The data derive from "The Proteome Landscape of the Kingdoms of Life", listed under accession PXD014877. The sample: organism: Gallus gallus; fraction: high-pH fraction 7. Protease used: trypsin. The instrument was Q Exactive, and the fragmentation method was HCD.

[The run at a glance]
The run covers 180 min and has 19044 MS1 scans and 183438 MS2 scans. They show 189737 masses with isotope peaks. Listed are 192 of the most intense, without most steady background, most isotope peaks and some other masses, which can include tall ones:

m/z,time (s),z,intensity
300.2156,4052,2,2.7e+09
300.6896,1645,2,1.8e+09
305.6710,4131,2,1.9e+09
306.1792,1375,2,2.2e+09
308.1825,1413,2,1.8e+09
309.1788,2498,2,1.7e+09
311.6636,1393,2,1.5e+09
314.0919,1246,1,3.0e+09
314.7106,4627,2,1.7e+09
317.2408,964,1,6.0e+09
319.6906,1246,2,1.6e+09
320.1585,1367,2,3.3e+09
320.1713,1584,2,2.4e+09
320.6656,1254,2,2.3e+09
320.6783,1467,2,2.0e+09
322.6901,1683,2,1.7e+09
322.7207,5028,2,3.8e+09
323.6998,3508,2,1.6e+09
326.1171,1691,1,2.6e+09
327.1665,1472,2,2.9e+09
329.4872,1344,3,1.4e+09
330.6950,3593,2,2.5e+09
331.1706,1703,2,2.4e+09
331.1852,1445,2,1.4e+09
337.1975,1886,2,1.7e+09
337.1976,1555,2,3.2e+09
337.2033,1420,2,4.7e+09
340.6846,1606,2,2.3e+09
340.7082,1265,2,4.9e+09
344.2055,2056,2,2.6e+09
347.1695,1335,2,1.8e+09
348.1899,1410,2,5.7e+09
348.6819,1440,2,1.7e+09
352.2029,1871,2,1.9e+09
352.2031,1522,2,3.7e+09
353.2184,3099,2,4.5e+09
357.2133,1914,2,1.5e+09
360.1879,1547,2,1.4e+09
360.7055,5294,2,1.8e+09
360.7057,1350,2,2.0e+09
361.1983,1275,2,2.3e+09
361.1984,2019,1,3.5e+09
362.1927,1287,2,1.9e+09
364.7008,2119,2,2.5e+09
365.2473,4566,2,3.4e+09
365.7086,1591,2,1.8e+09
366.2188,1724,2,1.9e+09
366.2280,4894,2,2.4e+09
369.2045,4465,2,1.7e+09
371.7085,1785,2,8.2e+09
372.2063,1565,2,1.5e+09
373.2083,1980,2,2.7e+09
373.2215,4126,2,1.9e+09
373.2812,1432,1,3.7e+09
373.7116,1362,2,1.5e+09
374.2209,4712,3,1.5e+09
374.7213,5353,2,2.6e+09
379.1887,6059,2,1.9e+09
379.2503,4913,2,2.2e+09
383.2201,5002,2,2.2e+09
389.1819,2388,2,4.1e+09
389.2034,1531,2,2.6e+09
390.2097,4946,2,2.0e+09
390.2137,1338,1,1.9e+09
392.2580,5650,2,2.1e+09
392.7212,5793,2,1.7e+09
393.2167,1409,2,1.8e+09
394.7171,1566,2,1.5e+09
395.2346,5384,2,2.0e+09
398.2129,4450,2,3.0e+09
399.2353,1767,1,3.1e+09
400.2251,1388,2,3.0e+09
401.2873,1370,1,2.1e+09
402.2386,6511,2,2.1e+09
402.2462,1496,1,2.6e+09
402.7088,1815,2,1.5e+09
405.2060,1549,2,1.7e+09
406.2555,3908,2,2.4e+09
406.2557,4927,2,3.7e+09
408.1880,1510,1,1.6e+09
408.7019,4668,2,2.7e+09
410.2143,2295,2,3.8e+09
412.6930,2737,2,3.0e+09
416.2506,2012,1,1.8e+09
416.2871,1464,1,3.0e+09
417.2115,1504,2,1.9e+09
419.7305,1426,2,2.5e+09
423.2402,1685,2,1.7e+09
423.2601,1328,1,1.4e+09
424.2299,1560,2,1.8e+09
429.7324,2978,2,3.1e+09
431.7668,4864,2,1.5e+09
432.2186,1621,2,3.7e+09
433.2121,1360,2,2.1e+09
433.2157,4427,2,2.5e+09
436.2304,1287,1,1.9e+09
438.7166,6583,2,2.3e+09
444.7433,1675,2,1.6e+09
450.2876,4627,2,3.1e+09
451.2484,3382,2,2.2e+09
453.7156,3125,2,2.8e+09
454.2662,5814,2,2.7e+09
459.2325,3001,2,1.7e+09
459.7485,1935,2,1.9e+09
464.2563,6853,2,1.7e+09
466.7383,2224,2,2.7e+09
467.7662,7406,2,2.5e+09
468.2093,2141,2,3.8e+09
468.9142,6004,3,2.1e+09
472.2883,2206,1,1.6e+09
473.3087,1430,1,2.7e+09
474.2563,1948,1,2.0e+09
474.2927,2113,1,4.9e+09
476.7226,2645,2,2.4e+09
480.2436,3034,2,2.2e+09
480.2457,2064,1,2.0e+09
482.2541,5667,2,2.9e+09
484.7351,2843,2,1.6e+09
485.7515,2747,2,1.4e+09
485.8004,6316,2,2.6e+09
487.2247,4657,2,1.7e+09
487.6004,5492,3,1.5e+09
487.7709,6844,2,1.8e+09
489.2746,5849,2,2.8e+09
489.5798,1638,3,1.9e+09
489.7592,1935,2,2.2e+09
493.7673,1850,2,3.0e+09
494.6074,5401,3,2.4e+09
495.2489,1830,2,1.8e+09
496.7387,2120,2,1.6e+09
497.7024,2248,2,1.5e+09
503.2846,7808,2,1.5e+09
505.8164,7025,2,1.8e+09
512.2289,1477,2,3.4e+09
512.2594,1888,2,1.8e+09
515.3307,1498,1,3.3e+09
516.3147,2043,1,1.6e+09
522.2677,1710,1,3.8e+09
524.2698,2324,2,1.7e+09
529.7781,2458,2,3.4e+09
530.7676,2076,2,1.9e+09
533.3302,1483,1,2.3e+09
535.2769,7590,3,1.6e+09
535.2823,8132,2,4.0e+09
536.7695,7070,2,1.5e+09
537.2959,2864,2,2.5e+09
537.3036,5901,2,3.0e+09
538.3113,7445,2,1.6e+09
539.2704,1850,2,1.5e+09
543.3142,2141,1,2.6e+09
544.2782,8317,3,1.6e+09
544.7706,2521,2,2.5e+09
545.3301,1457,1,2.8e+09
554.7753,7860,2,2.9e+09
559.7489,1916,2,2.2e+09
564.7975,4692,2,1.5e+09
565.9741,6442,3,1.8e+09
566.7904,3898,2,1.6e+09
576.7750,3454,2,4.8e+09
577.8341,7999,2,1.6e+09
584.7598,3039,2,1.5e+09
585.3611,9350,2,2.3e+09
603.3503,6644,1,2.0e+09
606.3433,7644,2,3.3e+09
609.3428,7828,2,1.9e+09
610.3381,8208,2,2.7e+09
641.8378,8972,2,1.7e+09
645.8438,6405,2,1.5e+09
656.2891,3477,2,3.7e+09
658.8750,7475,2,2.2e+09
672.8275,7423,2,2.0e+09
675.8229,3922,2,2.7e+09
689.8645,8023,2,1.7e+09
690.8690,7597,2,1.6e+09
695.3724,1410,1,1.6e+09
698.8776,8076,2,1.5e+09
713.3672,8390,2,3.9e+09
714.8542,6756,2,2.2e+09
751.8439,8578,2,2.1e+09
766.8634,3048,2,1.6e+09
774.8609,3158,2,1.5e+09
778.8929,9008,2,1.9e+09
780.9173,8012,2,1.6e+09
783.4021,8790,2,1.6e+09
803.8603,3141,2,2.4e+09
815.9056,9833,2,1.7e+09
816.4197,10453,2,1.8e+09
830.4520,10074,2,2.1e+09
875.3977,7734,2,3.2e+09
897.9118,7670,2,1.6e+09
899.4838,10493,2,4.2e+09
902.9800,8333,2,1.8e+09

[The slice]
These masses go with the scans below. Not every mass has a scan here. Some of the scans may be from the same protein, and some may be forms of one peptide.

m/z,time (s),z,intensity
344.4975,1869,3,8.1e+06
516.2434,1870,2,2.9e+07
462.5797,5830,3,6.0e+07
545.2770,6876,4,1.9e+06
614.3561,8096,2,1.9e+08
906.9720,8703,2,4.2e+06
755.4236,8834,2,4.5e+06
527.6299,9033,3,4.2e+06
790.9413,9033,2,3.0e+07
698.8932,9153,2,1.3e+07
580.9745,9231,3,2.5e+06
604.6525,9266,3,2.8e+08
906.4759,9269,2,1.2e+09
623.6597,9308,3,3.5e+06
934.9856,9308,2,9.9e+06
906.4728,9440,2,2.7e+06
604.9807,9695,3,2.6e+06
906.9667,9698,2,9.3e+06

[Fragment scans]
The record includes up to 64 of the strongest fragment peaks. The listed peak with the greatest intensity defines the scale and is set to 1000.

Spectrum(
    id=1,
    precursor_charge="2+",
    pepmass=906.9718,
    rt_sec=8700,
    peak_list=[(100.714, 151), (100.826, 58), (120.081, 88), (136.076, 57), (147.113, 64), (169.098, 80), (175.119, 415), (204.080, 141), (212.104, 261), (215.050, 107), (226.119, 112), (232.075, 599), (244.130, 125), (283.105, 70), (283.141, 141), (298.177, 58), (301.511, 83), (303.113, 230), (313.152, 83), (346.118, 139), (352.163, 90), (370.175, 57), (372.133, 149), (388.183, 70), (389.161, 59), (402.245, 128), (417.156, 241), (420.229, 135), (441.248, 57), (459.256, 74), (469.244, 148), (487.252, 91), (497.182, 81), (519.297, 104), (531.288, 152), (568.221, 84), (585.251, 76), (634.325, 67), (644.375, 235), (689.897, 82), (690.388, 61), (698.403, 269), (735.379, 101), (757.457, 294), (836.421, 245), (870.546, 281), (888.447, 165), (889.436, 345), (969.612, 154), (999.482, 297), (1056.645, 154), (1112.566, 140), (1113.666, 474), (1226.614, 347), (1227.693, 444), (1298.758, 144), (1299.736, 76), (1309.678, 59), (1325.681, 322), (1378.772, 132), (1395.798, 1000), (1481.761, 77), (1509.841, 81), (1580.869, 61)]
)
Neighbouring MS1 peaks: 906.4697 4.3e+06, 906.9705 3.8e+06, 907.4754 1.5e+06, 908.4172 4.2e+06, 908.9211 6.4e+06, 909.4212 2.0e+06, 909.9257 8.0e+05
Proposed sequence: AC(+57.02)ANPANGSVILLENLR selected as M+1
Match probability: 90%
Peak annotations: 175.119 -> y1; 402.245 -> y3; 531.288 -> y4; 644.375 -> y5; 757.457 -> y6; 870.546 -> y7; 969.612 -> y8; 1056.645 -> y9; 1113.666 -> y10; 1298.758 -> y12; 1395.798 -> y13; 698.403 -> y13²⁺; 1509.841 -> y14; 1580.869 -> y15; 232.075 -> b2; 303.113 -> b3; 417.156 -> b4; 585.251 -> b6; 1378.772 -> y13-NH3; 689.897 -> y13-NH3²⁺; 497.182 -> b5-NH3; 568.221 -> b6-NH3; 204.080 -> a2; 389.161 -> a4; 169.098 -> internal PA; 212.104 -> internal NP; 226.119 -> internal GSV-H2O; 244.130 -> internal GSV; 283.141 -> internal ANP; 346.118 -> internal C(+57.02)AN

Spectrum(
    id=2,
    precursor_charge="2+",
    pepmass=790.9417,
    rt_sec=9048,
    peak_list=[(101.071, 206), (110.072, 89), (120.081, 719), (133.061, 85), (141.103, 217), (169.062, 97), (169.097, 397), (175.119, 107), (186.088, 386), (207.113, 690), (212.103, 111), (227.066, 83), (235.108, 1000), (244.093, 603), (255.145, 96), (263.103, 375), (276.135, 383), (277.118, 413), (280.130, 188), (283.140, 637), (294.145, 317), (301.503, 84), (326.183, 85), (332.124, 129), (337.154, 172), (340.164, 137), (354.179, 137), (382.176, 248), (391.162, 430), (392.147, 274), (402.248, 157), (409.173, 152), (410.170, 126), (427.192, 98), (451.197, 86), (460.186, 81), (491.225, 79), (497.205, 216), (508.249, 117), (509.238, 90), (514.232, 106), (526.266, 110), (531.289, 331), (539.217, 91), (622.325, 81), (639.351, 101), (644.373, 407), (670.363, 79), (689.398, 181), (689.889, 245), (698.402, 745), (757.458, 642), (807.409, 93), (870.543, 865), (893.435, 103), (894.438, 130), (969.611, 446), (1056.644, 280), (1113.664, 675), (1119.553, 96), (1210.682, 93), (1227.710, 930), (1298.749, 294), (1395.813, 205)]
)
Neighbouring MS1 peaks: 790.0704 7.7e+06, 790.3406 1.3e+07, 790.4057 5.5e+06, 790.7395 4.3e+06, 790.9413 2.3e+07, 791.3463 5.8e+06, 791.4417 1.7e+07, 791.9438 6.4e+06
Proposed sequence: ANPANGSVILLENLR
Match probability: 99%
Peak annotations: 175.119 -> y1; 402.248 -> y3; 531.289 -> y4; 644.373 -> y5; 757.458 -> y6; 870.543 -> y7; 969.611 -> y8; 1056.644 -> y9; 1113.664 -> y10; 1227.710 -> y11; 1298.749 -> y12; 698.402 -> y13²⁺; 186.088 -> b2; 283.140 -> b3; 354.179 -> b4; 1210.682 -> y11-NH3; 689.398 -> y13-H2O²⁺; 689.889 -> y13-NH3²⁺; 169.062 -> b2-NH3; 337.154 -> b4-NH3; 451.197 -> b5-NH3; 807.409 -> b9-NH3; 255.145 -> a3; 326.183 -> a4; 141.103 -> internal PA-CO; 169.097 -> internal PA; 212.103 -> internal NP; 244.093 -> internal EN; 340.164 -> internal PANG; 427.192 -> internal PANGS; 526.266 -> internal PANGSV

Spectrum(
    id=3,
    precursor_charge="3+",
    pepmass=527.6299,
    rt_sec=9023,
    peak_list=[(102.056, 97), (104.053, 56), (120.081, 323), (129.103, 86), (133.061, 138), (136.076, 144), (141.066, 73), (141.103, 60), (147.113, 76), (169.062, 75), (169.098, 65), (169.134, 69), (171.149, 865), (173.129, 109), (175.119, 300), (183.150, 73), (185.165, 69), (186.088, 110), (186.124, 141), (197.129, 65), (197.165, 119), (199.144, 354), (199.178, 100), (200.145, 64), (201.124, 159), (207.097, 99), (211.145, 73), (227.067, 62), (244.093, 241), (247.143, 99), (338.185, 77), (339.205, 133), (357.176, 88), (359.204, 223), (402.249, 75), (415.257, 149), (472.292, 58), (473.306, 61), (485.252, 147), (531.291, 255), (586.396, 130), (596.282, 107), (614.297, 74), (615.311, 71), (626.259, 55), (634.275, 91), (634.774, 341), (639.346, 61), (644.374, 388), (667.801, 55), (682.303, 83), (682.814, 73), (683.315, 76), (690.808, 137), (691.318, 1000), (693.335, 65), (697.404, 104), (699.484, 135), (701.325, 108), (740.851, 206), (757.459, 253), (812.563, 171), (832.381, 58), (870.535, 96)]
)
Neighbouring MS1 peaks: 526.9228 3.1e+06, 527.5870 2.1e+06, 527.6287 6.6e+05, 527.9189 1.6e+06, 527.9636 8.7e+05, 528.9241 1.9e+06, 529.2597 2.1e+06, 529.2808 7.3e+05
The same neutral mass as scan 2, at another charge and at about the same time. The peaks in common include scan 2's b2, y1, y3, y4, y5 and y6.
Proposed sequence: ANPANGSVILLENLR
Match probability: 99%
Peak annotations: 175.119 -> y1; 402.249 -> y3; 531.291 -> y4; 644.374 -> y5; 757.459 -> y6; 186.088 -> b2; 169.062 -> b2-NH3; 693.335 -> b8-H2O; 102.056 -> imm. E

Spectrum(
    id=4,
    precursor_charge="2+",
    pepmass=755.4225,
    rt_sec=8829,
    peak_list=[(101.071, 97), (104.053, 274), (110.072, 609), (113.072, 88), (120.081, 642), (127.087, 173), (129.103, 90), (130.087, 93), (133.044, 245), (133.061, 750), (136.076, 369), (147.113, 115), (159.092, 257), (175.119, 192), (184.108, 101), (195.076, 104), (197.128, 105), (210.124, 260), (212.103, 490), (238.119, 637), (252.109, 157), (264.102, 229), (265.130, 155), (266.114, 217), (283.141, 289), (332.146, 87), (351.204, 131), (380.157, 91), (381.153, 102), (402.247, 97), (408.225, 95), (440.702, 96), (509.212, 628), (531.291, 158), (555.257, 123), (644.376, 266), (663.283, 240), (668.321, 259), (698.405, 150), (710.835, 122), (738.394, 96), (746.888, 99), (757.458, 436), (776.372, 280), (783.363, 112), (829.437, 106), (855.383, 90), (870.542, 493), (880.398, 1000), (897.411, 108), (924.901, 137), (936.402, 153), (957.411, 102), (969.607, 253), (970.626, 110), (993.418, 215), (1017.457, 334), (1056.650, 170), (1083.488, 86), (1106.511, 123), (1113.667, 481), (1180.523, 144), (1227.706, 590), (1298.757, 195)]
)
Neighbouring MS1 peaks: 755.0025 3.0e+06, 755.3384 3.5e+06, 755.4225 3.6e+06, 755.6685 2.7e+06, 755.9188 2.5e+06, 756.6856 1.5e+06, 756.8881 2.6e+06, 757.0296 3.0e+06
Relative to scan 3, the neutral mass is about 71.04 Da lighter. The peaks in common include that scan's y1, y3, y4, y5 and y6.
Proposed sequence: NPANGSVILLENLR
Match probability: 99%
Peak annotations: 175.119 -> y1; 402.247 -> y3; 531.291 -> y4; 644.376 -> y5; 757.458 -> y6; 870.542 -> y7; 969.607 -> y8; 1056.650 -> y9; 1113.667 -> y10; 1227.706 -> y11; 1298.757 -> y12; 698.405 -> y13²⁺; 212.103 -> b2; 283.141 -> b3; 195.076 -> b2-NH3; 265.130 -> b3-H2O; 266.114 -> b3-NH3; 380.157 -> b4-NH3; 184.108 -> a2

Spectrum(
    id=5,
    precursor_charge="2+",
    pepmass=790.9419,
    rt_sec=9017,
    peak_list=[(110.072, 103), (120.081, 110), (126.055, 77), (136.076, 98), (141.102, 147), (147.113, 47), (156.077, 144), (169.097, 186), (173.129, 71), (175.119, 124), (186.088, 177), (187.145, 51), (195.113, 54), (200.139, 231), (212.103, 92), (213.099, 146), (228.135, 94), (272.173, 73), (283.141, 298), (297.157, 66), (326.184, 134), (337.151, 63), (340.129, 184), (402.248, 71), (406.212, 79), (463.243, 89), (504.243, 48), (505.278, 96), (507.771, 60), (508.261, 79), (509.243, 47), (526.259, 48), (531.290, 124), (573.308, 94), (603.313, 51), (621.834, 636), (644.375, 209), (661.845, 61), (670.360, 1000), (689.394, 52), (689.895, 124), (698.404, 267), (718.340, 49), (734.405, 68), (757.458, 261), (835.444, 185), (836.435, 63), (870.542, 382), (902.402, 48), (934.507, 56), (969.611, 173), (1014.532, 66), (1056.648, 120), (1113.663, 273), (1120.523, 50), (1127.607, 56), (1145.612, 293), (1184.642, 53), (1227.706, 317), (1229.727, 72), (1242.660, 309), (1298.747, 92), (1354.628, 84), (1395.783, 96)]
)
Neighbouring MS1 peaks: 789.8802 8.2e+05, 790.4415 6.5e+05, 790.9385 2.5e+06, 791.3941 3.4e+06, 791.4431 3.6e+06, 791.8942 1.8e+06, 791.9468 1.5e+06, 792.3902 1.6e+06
Same precursor as scan 2. The peaks in common include that scan's y6, y7, y8, y9, y10, y11, y12 and y13²⁺.
Proposed sequence: ANPANGSVILLENLR
Match probability: 99%
Peak annotations: 175.119 -> y1; 402.248 -> y3; 531.290 -> y4; 644.375 -> y5; 757.458 -> y6; 870.542 -> y7; 969.611 -> y8; 1056.648 -> y9; 1113.663 -> y10; 1227.706 -> y11; 1298.747 -> y12; 698.404 -> y13²⁺; 186.088 -> b2; 283.141 -> b3; 689.394 -> y13-H2O²⁺; 689.895 -> y13-NH3²⁺; 337.151 -> b4-NH3; 526.259 -> internal PANGSV

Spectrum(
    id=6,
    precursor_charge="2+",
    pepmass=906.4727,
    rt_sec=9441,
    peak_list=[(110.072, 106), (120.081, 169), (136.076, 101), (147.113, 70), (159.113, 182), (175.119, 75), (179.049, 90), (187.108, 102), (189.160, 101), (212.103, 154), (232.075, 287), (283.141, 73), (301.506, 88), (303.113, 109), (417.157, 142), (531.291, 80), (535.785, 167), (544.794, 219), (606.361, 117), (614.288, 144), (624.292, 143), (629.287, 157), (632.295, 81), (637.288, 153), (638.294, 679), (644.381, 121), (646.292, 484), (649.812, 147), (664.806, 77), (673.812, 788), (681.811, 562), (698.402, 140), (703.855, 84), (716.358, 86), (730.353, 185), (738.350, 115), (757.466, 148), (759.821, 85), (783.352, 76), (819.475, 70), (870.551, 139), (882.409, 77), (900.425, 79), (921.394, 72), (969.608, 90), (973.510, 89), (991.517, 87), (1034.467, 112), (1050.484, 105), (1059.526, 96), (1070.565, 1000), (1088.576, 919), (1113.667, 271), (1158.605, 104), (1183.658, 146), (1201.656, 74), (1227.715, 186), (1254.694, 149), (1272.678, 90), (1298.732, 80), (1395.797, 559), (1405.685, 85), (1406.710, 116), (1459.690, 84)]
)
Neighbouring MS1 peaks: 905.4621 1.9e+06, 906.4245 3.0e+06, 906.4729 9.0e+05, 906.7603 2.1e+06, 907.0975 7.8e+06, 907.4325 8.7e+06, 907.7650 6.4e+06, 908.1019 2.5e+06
Against scan 5, the neutral mass is about 231.06 Da heavier. Shared peaks include scan 5's y5, y6, y7, y8, y10, y11, y12 and y13²⁺. Moved by the same mass: that scan's b2 to 417.157 (b4 here).
Proposed sequence: AC(+57.02)ANPANGSVILLENLR
Match probability: 99%
Peak annotations: 175.119 -> y1; 531.291 -> y4; 644.381 -> y5; 757.466 -> y6; 870.551 -> y7; 969.608 -> y8; 1113.667 -> y10; 1227.715 -> y11; 1298.732 -> y12; 1395.797 -> y13; 698.402 -> y13²⁺; 232.075 -> b2; 303.113 -> b3; 417.157 -> b4; 283.141 -> internal ANP

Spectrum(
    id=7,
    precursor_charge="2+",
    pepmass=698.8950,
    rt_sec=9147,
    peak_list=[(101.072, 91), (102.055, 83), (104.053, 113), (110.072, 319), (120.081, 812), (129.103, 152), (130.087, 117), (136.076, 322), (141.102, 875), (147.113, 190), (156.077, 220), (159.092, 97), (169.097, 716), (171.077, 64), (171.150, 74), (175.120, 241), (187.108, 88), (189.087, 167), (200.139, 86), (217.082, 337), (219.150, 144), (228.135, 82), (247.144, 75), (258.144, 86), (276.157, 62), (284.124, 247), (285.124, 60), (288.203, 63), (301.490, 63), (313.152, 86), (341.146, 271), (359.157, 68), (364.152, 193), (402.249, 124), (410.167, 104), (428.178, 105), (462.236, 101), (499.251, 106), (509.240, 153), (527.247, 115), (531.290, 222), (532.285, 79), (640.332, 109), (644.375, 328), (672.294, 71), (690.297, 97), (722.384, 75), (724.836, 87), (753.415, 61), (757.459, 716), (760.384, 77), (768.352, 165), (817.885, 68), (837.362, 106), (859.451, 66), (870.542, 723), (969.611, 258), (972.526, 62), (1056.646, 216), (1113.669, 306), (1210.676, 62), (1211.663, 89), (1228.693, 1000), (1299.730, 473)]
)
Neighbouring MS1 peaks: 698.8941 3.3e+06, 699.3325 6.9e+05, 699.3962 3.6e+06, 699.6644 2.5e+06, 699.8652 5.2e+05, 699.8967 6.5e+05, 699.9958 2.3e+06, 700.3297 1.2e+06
Proposed sequence: PADGSVILLENLR
Match probability: 99%
Peak annotations: 175.120 -> y1; 288.203 -> y2; 402.249 -> y3; 531.290 -> y4; 644.375 -> y5; 757.459 -> y6; 870.542 -> y7; 969.611 -> y8; 1056.646 -> y9; 1113.669 -> y10; 1228.693 -> y11; 1299.730 -> y12; 169.097 -> b2; 284.124 -> b3; 341.146 -> b4; 428.178 -> b5; 527.247 -> b6; 640.332 -> b7; 753.415 -> b8; 1210.676 -> y11-H2O; 1211.663 -> y11-NH3; 410.167 -> b5-H2O; 509.240 -> b6-H2O; 141.102 -> a2; 313.152 -> a4; 499.251 -> a6; 187.108 -> internal SV; 200.139 -> internal NL-CO; 228.135 -> internal NL; 359.157 -> internal DGSV; 102.055 -> imm. E

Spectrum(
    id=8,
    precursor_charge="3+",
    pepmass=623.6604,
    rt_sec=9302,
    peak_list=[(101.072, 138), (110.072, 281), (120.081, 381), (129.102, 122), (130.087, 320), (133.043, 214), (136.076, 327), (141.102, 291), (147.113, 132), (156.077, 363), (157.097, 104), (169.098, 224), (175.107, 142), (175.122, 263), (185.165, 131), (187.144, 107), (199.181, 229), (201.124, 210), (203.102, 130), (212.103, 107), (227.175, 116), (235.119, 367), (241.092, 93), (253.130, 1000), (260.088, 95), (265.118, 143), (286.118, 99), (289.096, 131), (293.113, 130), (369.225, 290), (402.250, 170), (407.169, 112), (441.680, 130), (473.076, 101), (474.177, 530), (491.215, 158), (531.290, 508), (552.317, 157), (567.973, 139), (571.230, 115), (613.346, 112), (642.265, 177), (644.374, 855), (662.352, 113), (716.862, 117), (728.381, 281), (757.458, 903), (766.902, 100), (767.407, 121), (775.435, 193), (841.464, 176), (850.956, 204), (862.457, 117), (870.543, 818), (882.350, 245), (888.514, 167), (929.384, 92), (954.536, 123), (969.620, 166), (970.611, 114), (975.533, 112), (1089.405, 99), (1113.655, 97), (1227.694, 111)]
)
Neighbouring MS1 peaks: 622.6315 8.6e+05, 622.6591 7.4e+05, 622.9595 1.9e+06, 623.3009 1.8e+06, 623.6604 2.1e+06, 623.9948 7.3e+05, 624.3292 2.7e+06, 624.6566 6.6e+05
Against scan 6, the neutral mass is about 57.03 Da heavier. The peaks in common include that scan's y1, y4, y5, y6, y7, y8, y10 and y11. Shifted by that mass: scan 6's b2 to 289.096, b4 to 474.177.
Proposed sequence: (+57.02)-AC(+57.02)ANPANGSVILLENLR
Match probability: 90%
Peak annotations: 175.122 -> y1; 402.250 -> y3; 531.290 -> y4; 644.374 -> y5; 757.458 -> y6; 870.543 -> y7; 969.620 -> y8; 1113.655 -> y10; 1227.694 -> y11; 289.096 -> b2; 474.177 -> b4; 571.230 -> b5; 642.265 -> b6; 862.457 -> y16-NH3²⁺; 882.350 -> b9-H2O; 101.072 -> a1; 133.043 -> imm. C(cam)

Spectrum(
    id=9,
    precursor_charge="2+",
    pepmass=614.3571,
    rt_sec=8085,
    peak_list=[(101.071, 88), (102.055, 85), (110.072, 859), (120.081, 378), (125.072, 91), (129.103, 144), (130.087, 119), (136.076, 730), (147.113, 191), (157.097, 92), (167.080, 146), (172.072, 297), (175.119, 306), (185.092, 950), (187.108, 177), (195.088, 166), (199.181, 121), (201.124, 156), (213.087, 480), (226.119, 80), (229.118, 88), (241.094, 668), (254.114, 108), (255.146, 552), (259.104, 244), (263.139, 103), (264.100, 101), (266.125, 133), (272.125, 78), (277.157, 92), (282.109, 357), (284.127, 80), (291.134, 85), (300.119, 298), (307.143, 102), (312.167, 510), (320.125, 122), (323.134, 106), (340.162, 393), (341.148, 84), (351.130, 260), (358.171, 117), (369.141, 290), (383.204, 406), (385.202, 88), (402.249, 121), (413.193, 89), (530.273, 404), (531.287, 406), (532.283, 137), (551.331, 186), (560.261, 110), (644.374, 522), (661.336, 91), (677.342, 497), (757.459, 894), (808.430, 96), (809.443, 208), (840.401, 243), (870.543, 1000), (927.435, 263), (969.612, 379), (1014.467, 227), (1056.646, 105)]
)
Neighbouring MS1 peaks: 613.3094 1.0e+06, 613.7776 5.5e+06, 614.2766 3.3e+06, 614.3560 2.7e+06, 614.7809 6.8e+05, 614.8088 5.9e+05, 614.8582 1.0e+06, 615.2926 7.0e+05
Compared with scan 4, this peptide measures about 282.13 Da lighter. Shared peaks include scan 4's y1, y3, y4, y5, y6, y7, y8 and y9.
Proposed sequence: NGSVILLENLR
Match probability: 99%
Peak annotations: 175.119 -> y1; 402.249 -> y3; 531.287 -> y4; 644.374 -> y5; 757.459 -> y6; 870.543 -> y7; 969.612 -> y8; 1056.646 -> y9; 172.072 -> b2; 259.104 -> b3; 358.171 -> b4; 241.094 -> b3-H2O; 340.162 -> b4-H2O; 341.148 -> b4-NH3; 809.443 -> b8-NH3; 102.055 -> imm. E

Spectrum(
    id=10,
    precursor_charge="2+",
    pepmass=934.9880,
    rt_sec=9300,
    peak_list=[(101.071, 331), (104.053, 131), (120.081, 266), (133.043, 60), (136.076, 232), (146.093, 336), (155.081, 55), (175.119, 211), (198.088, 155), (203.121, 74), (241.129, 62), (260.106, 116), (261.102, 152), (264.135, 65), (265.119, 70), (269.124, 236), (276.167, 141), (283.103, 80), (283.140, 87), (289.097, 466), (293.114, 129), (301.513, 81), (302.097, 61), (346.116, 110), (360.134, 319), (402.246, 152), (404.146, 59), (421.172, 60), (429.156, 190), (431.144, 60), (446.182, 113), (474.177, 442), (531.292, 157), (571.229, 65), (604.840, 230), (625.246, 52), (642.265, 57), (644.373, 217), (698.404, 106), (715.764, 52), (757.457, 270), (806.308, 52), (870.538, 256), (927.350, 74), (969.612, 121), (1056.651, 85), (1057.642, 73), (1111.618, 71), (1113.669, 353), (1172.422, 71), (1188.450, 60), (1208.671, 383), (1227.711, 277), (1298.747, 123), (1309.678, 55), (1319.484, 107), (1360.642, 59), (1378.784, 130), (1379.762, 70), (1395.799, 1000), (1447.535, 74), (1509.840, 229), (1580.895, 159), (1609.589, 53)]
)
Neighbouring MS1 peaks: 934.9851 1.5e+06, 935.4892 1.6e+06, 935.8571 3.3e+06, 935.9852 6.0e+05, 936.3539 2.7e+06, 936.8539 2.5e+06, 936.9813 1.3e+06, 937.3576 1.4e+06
Same neutral mass as scan 8, in a different charge state and at about the same time. Recurring here: that scan's y3, y4, y5, y6, y7, y8, y10 and y11.
Proposed sequence: (+57.02)-AC(+57.02)ANPANGSVILLENLR
Match probability: 90%
Peak annotations: 175.119 -> y1; 402.246 -> y3; 531.292 -> y4; 644.373 -> y5; 757.457 -> y6; 870.538 -> y7; 969.612 -> y8; 1056.651 -> y9; 1113.669 -> y10; 1227.711 -> y11; 1298.747 -> y12; 1395.799 -> y13; 698.404 -> y13²⁺; 1509.840 -> y14; 1580.895 -> y15; 289.097 -> b2; 360.134 -> b3; 474.177 -> b4; 571.229 -> b5; 642.265 -> b6; 1378.784 -> y13-NH3; 625.246 -> b6-NH3; 101.071 -> a1; 261.102 -> a2; 446.182 -> a4; 283.140 -> internal ANP; 346.116 -> internal C(+57.02)AN; 133.043 -> imm. C(cam)

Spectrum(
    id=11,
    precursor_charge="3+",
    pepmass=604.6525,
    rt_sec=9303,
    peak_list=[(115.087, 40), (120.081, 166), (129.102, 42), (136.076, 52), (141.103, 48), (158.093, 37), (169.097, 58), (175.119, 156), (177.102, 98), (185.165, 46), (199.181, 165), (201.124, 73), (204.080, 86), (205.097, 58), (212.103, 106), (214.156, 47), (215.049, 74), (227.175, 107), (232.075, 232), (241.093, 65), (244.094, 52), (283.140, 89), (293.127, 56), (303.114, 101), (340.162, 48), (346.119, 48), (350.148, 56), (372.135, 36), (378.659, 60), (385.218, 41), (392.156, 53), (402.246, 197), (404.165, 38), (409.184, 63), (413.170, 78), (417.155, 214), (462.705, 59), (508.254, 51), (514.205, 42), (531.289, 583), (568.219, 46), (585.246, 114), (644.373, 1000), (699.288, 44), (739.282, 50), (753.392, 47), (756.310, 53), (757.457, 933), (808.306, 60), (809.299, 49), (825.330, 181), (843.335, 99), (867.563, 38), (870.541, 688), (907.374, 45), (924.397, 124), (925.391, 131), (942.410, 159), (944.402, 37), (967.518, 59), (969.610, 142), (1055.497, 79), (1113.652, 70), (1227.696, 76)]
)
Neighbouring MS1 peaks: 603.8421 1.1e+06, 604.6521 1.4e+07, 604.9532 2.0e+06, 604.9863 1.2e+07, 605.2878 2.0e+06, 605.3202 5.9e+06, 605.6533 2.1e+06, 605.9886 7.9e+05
The same neutral mass as scan 6, in a different charge state, but 2 min earlier. The peaks in common include that scan's b4, y1, y4, y5, y6, y7, y8 and y11.
Proposed sequence: AC(+57.02)ANPANGSVILLENLR
Match probability: 99%
Peak annotations: 175.119 -> y1; 402.246 -> y3; 531.289 -> y4; 644.373 -> y5; 757.457 -> y6; 870.541 -> y7; 969.610 -> y8; 1227.696 -> y11; 232.075 -> b2; 303.114 -> b3; 417.155 -> b4; 514.205 -> b5; 585.246 -> b6; 699.288 -> b7; 756.310 -> b8; 843.335 -> b9; 942.410 -> b10; 1055.497 -> b11; 158.093 -> y1-NH3; 385.218 -> y3-NH3; 568.219 -> b6-NH3; 739.282 -> b8-NH3; 825.330 -> b9-H2O; 924.397 -> b10-H2O; 925.391 -> b10-NH3; 204.080 -> a2; 141.103 -> internal PA-CO; 169.097 -> internal PA; 199.181 -> internal IL-CO; 212.103 -> internal NP; 227.175 -> internal IL; 244.094 -> internal EN; 283.140 -> internal ANP; 340.162 -> internal PANG; 346.119 -> internal C(+57.02)AN

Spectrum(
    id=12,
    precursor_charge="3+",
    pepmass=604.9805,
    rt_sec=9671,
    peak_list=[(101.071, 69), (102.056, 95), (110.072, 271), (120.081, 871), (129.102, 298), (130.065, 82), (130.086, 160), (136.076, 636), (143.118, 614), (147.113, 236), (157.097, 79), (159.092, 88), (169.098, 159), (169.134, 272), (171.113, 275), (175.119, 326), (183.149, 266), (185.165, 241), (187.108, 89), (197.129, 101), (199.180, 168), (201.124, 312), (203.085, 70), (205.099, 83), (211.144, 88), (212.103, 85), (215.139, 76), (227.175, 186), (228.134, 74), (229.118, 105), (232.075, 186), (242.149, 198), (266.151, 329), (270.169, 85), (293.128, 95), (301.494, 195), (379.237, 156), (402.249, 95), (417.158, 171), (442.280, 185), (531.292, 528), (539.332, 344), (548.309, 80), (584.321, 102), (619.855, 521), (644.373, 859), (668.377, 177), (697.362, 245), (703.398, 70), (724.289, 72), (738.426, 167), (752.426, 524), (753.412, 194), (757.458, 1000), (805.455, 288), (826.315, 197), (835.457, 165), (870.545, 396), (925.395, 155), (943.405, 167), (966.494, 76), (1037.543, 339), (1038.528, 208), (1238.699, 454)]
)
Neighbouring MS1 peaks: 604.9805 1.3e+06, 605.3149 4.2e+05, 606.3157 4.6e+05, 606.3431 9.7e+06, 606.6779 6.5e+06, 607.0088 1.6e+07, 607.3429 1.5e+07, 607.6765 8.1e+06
Relative to scan 7, this peptide measures about 416.14 Da heavier. The peaks in common include that scan's y1, y3, y4, y5, y6 and y7. Shifted by that mass: that scan's b6 to 943.405 (b10 here).
Proposed sequence: AC(+57.02)ANPADGSVILLENLR
Match probability: 99%
Peak annotations: 175.119 -> y1; 402.249 -> y3; 531.292 -> y4; 266.151 -> y4²⁺; 644.373 -> y5; 757.458 -> y6; 379.237 -> y6²⁺; 870.545 -> y7; 232.075 -> b2; 417.158 -> b4; 943.405 -> b10; 826.315 -> b9-H2O; 925.395 -> b10-H2O; 102.056 -> imm. E

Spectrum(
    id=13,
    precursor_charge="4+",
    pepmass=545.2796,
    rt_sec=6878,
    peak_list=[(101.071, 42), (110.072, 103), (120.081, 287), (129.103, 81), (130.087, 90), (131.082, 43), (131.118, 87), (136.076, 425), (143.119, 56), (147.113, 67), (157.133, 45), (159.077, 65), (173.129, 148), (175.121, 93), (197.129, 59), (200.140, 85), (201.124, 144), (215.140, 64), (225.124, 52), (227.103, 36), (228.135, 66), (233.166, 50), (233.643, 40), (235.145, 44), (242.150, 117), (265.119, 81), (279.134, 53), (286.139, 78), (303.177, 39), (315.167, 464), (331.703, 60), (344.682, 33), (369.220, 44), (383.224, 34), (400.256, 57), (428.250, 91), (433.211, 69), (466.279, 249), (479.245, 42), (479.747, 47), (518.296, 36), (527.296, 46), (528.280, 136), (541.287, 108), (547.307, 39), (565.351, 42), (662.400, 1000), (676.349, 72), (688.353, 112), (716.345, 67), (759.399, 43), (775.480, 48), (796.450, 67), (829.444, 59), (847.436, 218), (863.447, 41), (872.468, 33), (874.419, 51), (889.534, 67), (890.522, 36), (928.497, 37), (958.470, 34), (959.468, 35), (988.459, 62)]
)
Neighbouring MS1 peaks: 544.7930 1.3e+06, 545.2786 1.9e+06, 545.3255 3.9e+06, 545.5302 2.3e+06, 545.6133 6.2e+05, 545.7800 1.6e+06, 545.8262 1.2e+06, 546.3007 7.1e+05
Proposed sequence: ASLSK(+57.02)LGDVYVNDAFGTAHR
Match probability: 35%
Peak annotations: 175.121 -> y1; 541.287 -> y5; 688.353 -> y6; 344.682 -> y6²⁺; 759.399 -> y7; 874.419 -> y8; 988.459 -> y9; 159.077 -> b2; 829.444 -> b8; 131.082 -> a2; 286.139 -> internal LGD; 110.072 -> imm. H; 120.081 -> imm. F; 136.076 -> imm. Y

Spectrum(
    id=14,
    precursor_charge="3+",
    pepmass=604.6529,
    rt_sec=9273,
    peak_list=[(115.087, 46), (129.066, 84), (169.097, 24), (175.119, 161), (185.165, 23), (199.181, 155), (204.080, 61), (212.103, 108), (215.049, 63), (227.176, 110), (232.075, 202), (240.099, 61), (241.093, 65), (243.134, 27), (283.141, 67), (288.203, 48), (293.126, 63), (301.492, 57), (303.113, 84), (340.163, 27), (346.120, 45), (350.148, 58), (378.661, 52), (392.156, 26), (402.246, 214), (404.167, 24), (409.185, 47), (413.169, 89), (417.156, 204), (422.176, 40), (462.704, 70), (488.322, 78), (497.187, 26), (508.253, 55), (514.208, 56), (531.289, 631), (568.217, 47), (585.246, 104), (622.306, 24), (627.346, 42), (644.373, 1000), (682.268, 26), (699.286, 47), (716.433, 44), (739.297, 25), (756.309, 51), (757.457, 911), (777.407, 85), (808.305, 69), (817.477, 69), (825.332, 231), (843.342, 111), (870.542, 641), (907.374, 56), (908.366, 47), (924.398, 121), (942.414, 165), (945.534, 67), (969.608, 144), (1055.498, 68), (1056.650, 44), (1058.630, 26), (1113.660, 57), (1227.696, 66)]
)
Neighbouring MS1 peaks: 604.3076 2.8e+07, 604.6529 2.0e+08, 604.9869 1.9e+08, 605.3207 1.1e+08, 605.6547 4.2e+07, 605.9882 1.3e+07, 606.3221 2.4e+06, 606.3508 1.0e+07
Same precursor as scan 11. Shared peaks include that scan's y1, y3, y4, y5, y6, y7, y8 and y11.
Proposed sequence: AC(+57.02)ANPANGSVILLENLR
Match probability: 99%
Peak annotations: 175.119 -> y1; 288.203 -> y2; 402.246 -> y3; 531.289 -> y4; 644.373 -> y5; 757.457 -> y6; 870.542 -> y7; 969.608 -> y8; 1056.650 -> y9; 1113.660 -> y10; 1227.696 -> y11; 232.075 -> b2; 303.113 -> b3; 417.156 -> b4; 514.208 -> b5; 585.246 -> b6; 699.286 -> b7; 756.309 -> b8; 843.342 -> b9; 942.414 -> b10; 1055.498 -> b11; 627.346 -> y5-NH3; 497.187 -> b5-NH3; 568.217 -> b6-NH3; 682.268 -> b7-NH3; 825.332 -> b9-H2O; 924.398 -> b10-H2O; 204.080 -> a2; 169.097 -> internal PA; 199.181 -> internal IL-CO; 212.103 -> internal NP; 227.176 -> internal IL; 243.134 -> internal LE; 283.141 -> internal ANP; 340.163 -> internal PANG; 346.120 -> internal C(+57.02)AN

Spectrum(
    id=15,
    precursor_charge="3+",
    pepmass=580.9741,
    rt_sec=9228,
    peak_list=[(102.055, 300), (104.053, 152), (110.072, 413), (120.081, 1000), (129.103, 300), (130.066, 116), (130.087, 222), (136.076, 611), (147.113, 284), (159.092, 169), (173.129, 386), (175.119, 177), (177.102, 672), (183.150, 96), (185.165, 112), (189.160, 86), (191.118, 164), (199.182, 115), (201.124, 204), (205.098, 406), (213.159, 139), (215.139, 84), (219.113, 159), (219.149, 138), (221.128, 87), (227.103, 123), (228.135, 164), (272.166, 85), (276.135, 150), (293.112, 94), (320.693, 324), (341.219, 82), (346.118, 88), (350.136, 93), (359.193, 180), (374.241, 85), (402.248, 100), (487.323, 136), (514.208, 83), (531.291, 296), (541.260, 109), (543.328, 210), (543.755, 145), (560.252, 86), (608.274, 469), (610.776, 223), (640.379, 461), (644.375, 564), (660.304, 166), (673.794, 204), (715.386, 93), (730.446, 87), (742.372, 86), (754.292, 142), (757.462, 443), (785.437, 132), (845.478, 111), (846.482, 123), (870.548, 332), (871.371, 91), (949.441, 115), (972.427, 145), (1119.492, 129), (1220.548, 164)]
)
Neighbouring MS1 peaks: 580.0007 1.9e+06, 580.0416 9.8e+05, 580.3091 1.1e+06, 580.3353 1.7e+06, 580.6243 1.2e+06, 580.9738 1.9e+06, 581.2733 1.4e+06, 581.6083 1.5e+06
Against scan 6, this peptide measures about 71.03 Da lighter. The peaks in common include that scan's y1, y4, y5, y6 and y7. Moved by the same mass: scan 6's b4 to 346.118 (b3 here).
Proposed sequence: C(+57.02)ANPANGSVILLENLR
Match probability: 99%
Peak annotations: 175.119 -> y1; 402.248 -> y3; 531.291 -> y4; 644.375 -> y5; 757.462 -> y6; 870.548 -> y7; 346.118 -> b3; 514.208 -> b5; 871.371 -> b9; 754.292 -> b8-H2O; 102.055 -> imm. E

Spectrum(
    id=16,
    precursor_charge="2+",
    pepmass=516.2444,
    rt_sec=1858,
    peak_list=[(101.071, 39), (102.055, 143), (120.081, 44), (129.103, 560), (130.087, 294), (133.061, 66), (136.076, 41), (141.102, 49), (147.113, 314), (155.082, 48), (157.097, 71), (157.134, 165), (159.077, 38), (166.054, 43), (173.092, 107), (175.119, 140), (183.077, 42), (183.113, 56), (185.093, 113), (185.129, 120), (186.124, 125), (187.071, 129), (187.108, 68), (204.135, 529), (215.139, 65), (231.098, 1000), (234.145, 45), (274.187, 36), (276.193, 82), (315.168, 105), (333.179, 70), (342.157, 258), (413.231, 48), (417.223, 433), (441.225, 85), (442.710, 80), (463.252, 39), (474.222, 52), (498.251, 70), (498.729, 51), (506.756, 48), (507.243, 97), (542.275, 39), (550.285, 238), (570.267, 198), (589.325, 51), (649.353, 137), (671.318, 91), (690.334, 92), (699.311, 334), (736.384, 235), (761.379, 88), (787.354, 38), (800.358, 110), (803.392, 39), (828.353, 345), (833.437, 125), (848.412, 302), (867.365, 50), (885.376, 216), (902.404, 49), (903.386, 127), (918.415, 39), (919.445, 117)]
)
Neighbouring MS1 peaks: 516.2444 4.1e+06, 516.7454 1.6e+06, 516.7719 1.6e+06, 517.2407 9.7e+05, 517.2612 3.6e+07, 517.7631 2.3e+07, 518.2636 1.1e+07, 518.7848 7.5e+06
Proposed sequence: FH(+57.02)VEEEGK
Match probability: 85%
Peak annotations: 147.113 -> y1; 204.135 -> y2; 333.179 -> y3; 690.334 -> y6; 442.710 -> y7²⁺; 342.157 -> b2; 441.225 -> b3; 570.267 -> b4; 699.311 -> b5; 828.353 -> b6; 885.376 -> b7; 129.103 -> y1-H2O; 130.087 -> y1-NH3; 186.124 -> y2-H2O; 187.108 -> y2-NH3; 315.168 -> y3-H2O; 867.365 -> b7-H2O; 413.231 -> a3; 542.275 -> a4; 671.318 -> a5; 800.358 -> a6; 507.243 -> parent-H2O²⁺; 102.055 -> imm. E; 120.081 -> imm. F

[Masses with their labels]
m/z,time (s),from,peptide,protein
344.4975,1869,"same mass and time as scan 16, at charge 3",FH(+57.02)VEEEGK,PGK (or a close relative)
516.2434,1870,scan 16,FH(+57.02)VEEEGK,PGK (or a close relative)
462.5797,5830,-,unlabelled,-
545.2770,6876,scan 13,ASLSK(+57.02)LGDVYVNDAFGTAHR (only a guess),"PGK (or a close relative), if the peptide is right"
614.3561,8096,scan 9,NGSVILLENLR,PGK
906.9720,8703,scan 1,AC(+57.02)ANPANGSVILLENLR selected as M+1,PGK
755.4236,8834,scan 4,NPANGSVILLENLR,PGK
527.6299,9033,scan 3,ANPANGSVILLENLR,PGK
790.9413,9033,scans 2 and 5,ANPANGSVILLENLR,PGK
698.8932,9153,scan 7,PADGSVILLENLR,PGK (or a close relative)
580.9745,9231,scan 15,C(+57.02)ANPANGSVILLENLR,PGK
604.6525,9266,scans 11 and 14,AC(+57.02)ANPANGSVILLENLR,PGK
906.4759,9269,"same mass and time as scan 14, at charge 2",AC(+57.02)ANPANGSVILLENLR,PGK
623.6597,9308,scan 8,(+57.02)-AC(+57.02)ANPANGSVILLENLR,PGK
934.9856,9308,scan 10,(+57.02)-AC(+57.02)ANPANGSVILLENLR,PGK
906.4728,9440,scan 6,AC(+57.02)ANPANGSVILLENLR,PGK
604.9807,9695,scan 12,AC(+57.02)ANPADGSVILLENLR,PGK (or a close relative)
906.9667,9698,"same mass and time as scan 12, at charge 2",AC(+57.02)ANPADGSVILLENLR,PGK (or a close relative)

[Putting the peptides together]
- Scans 1, 2, 3, 4, 5, 6, 7, 8, 9, 10, 11, 12, 14, 15 and 16: 8 peptides of Phosphoglycerate kinase (PGK, P51903). These scans cover residues 107-131 of its 417 residues. 3 of the peptides could also come from a close relative. Scan 13 may belong here too.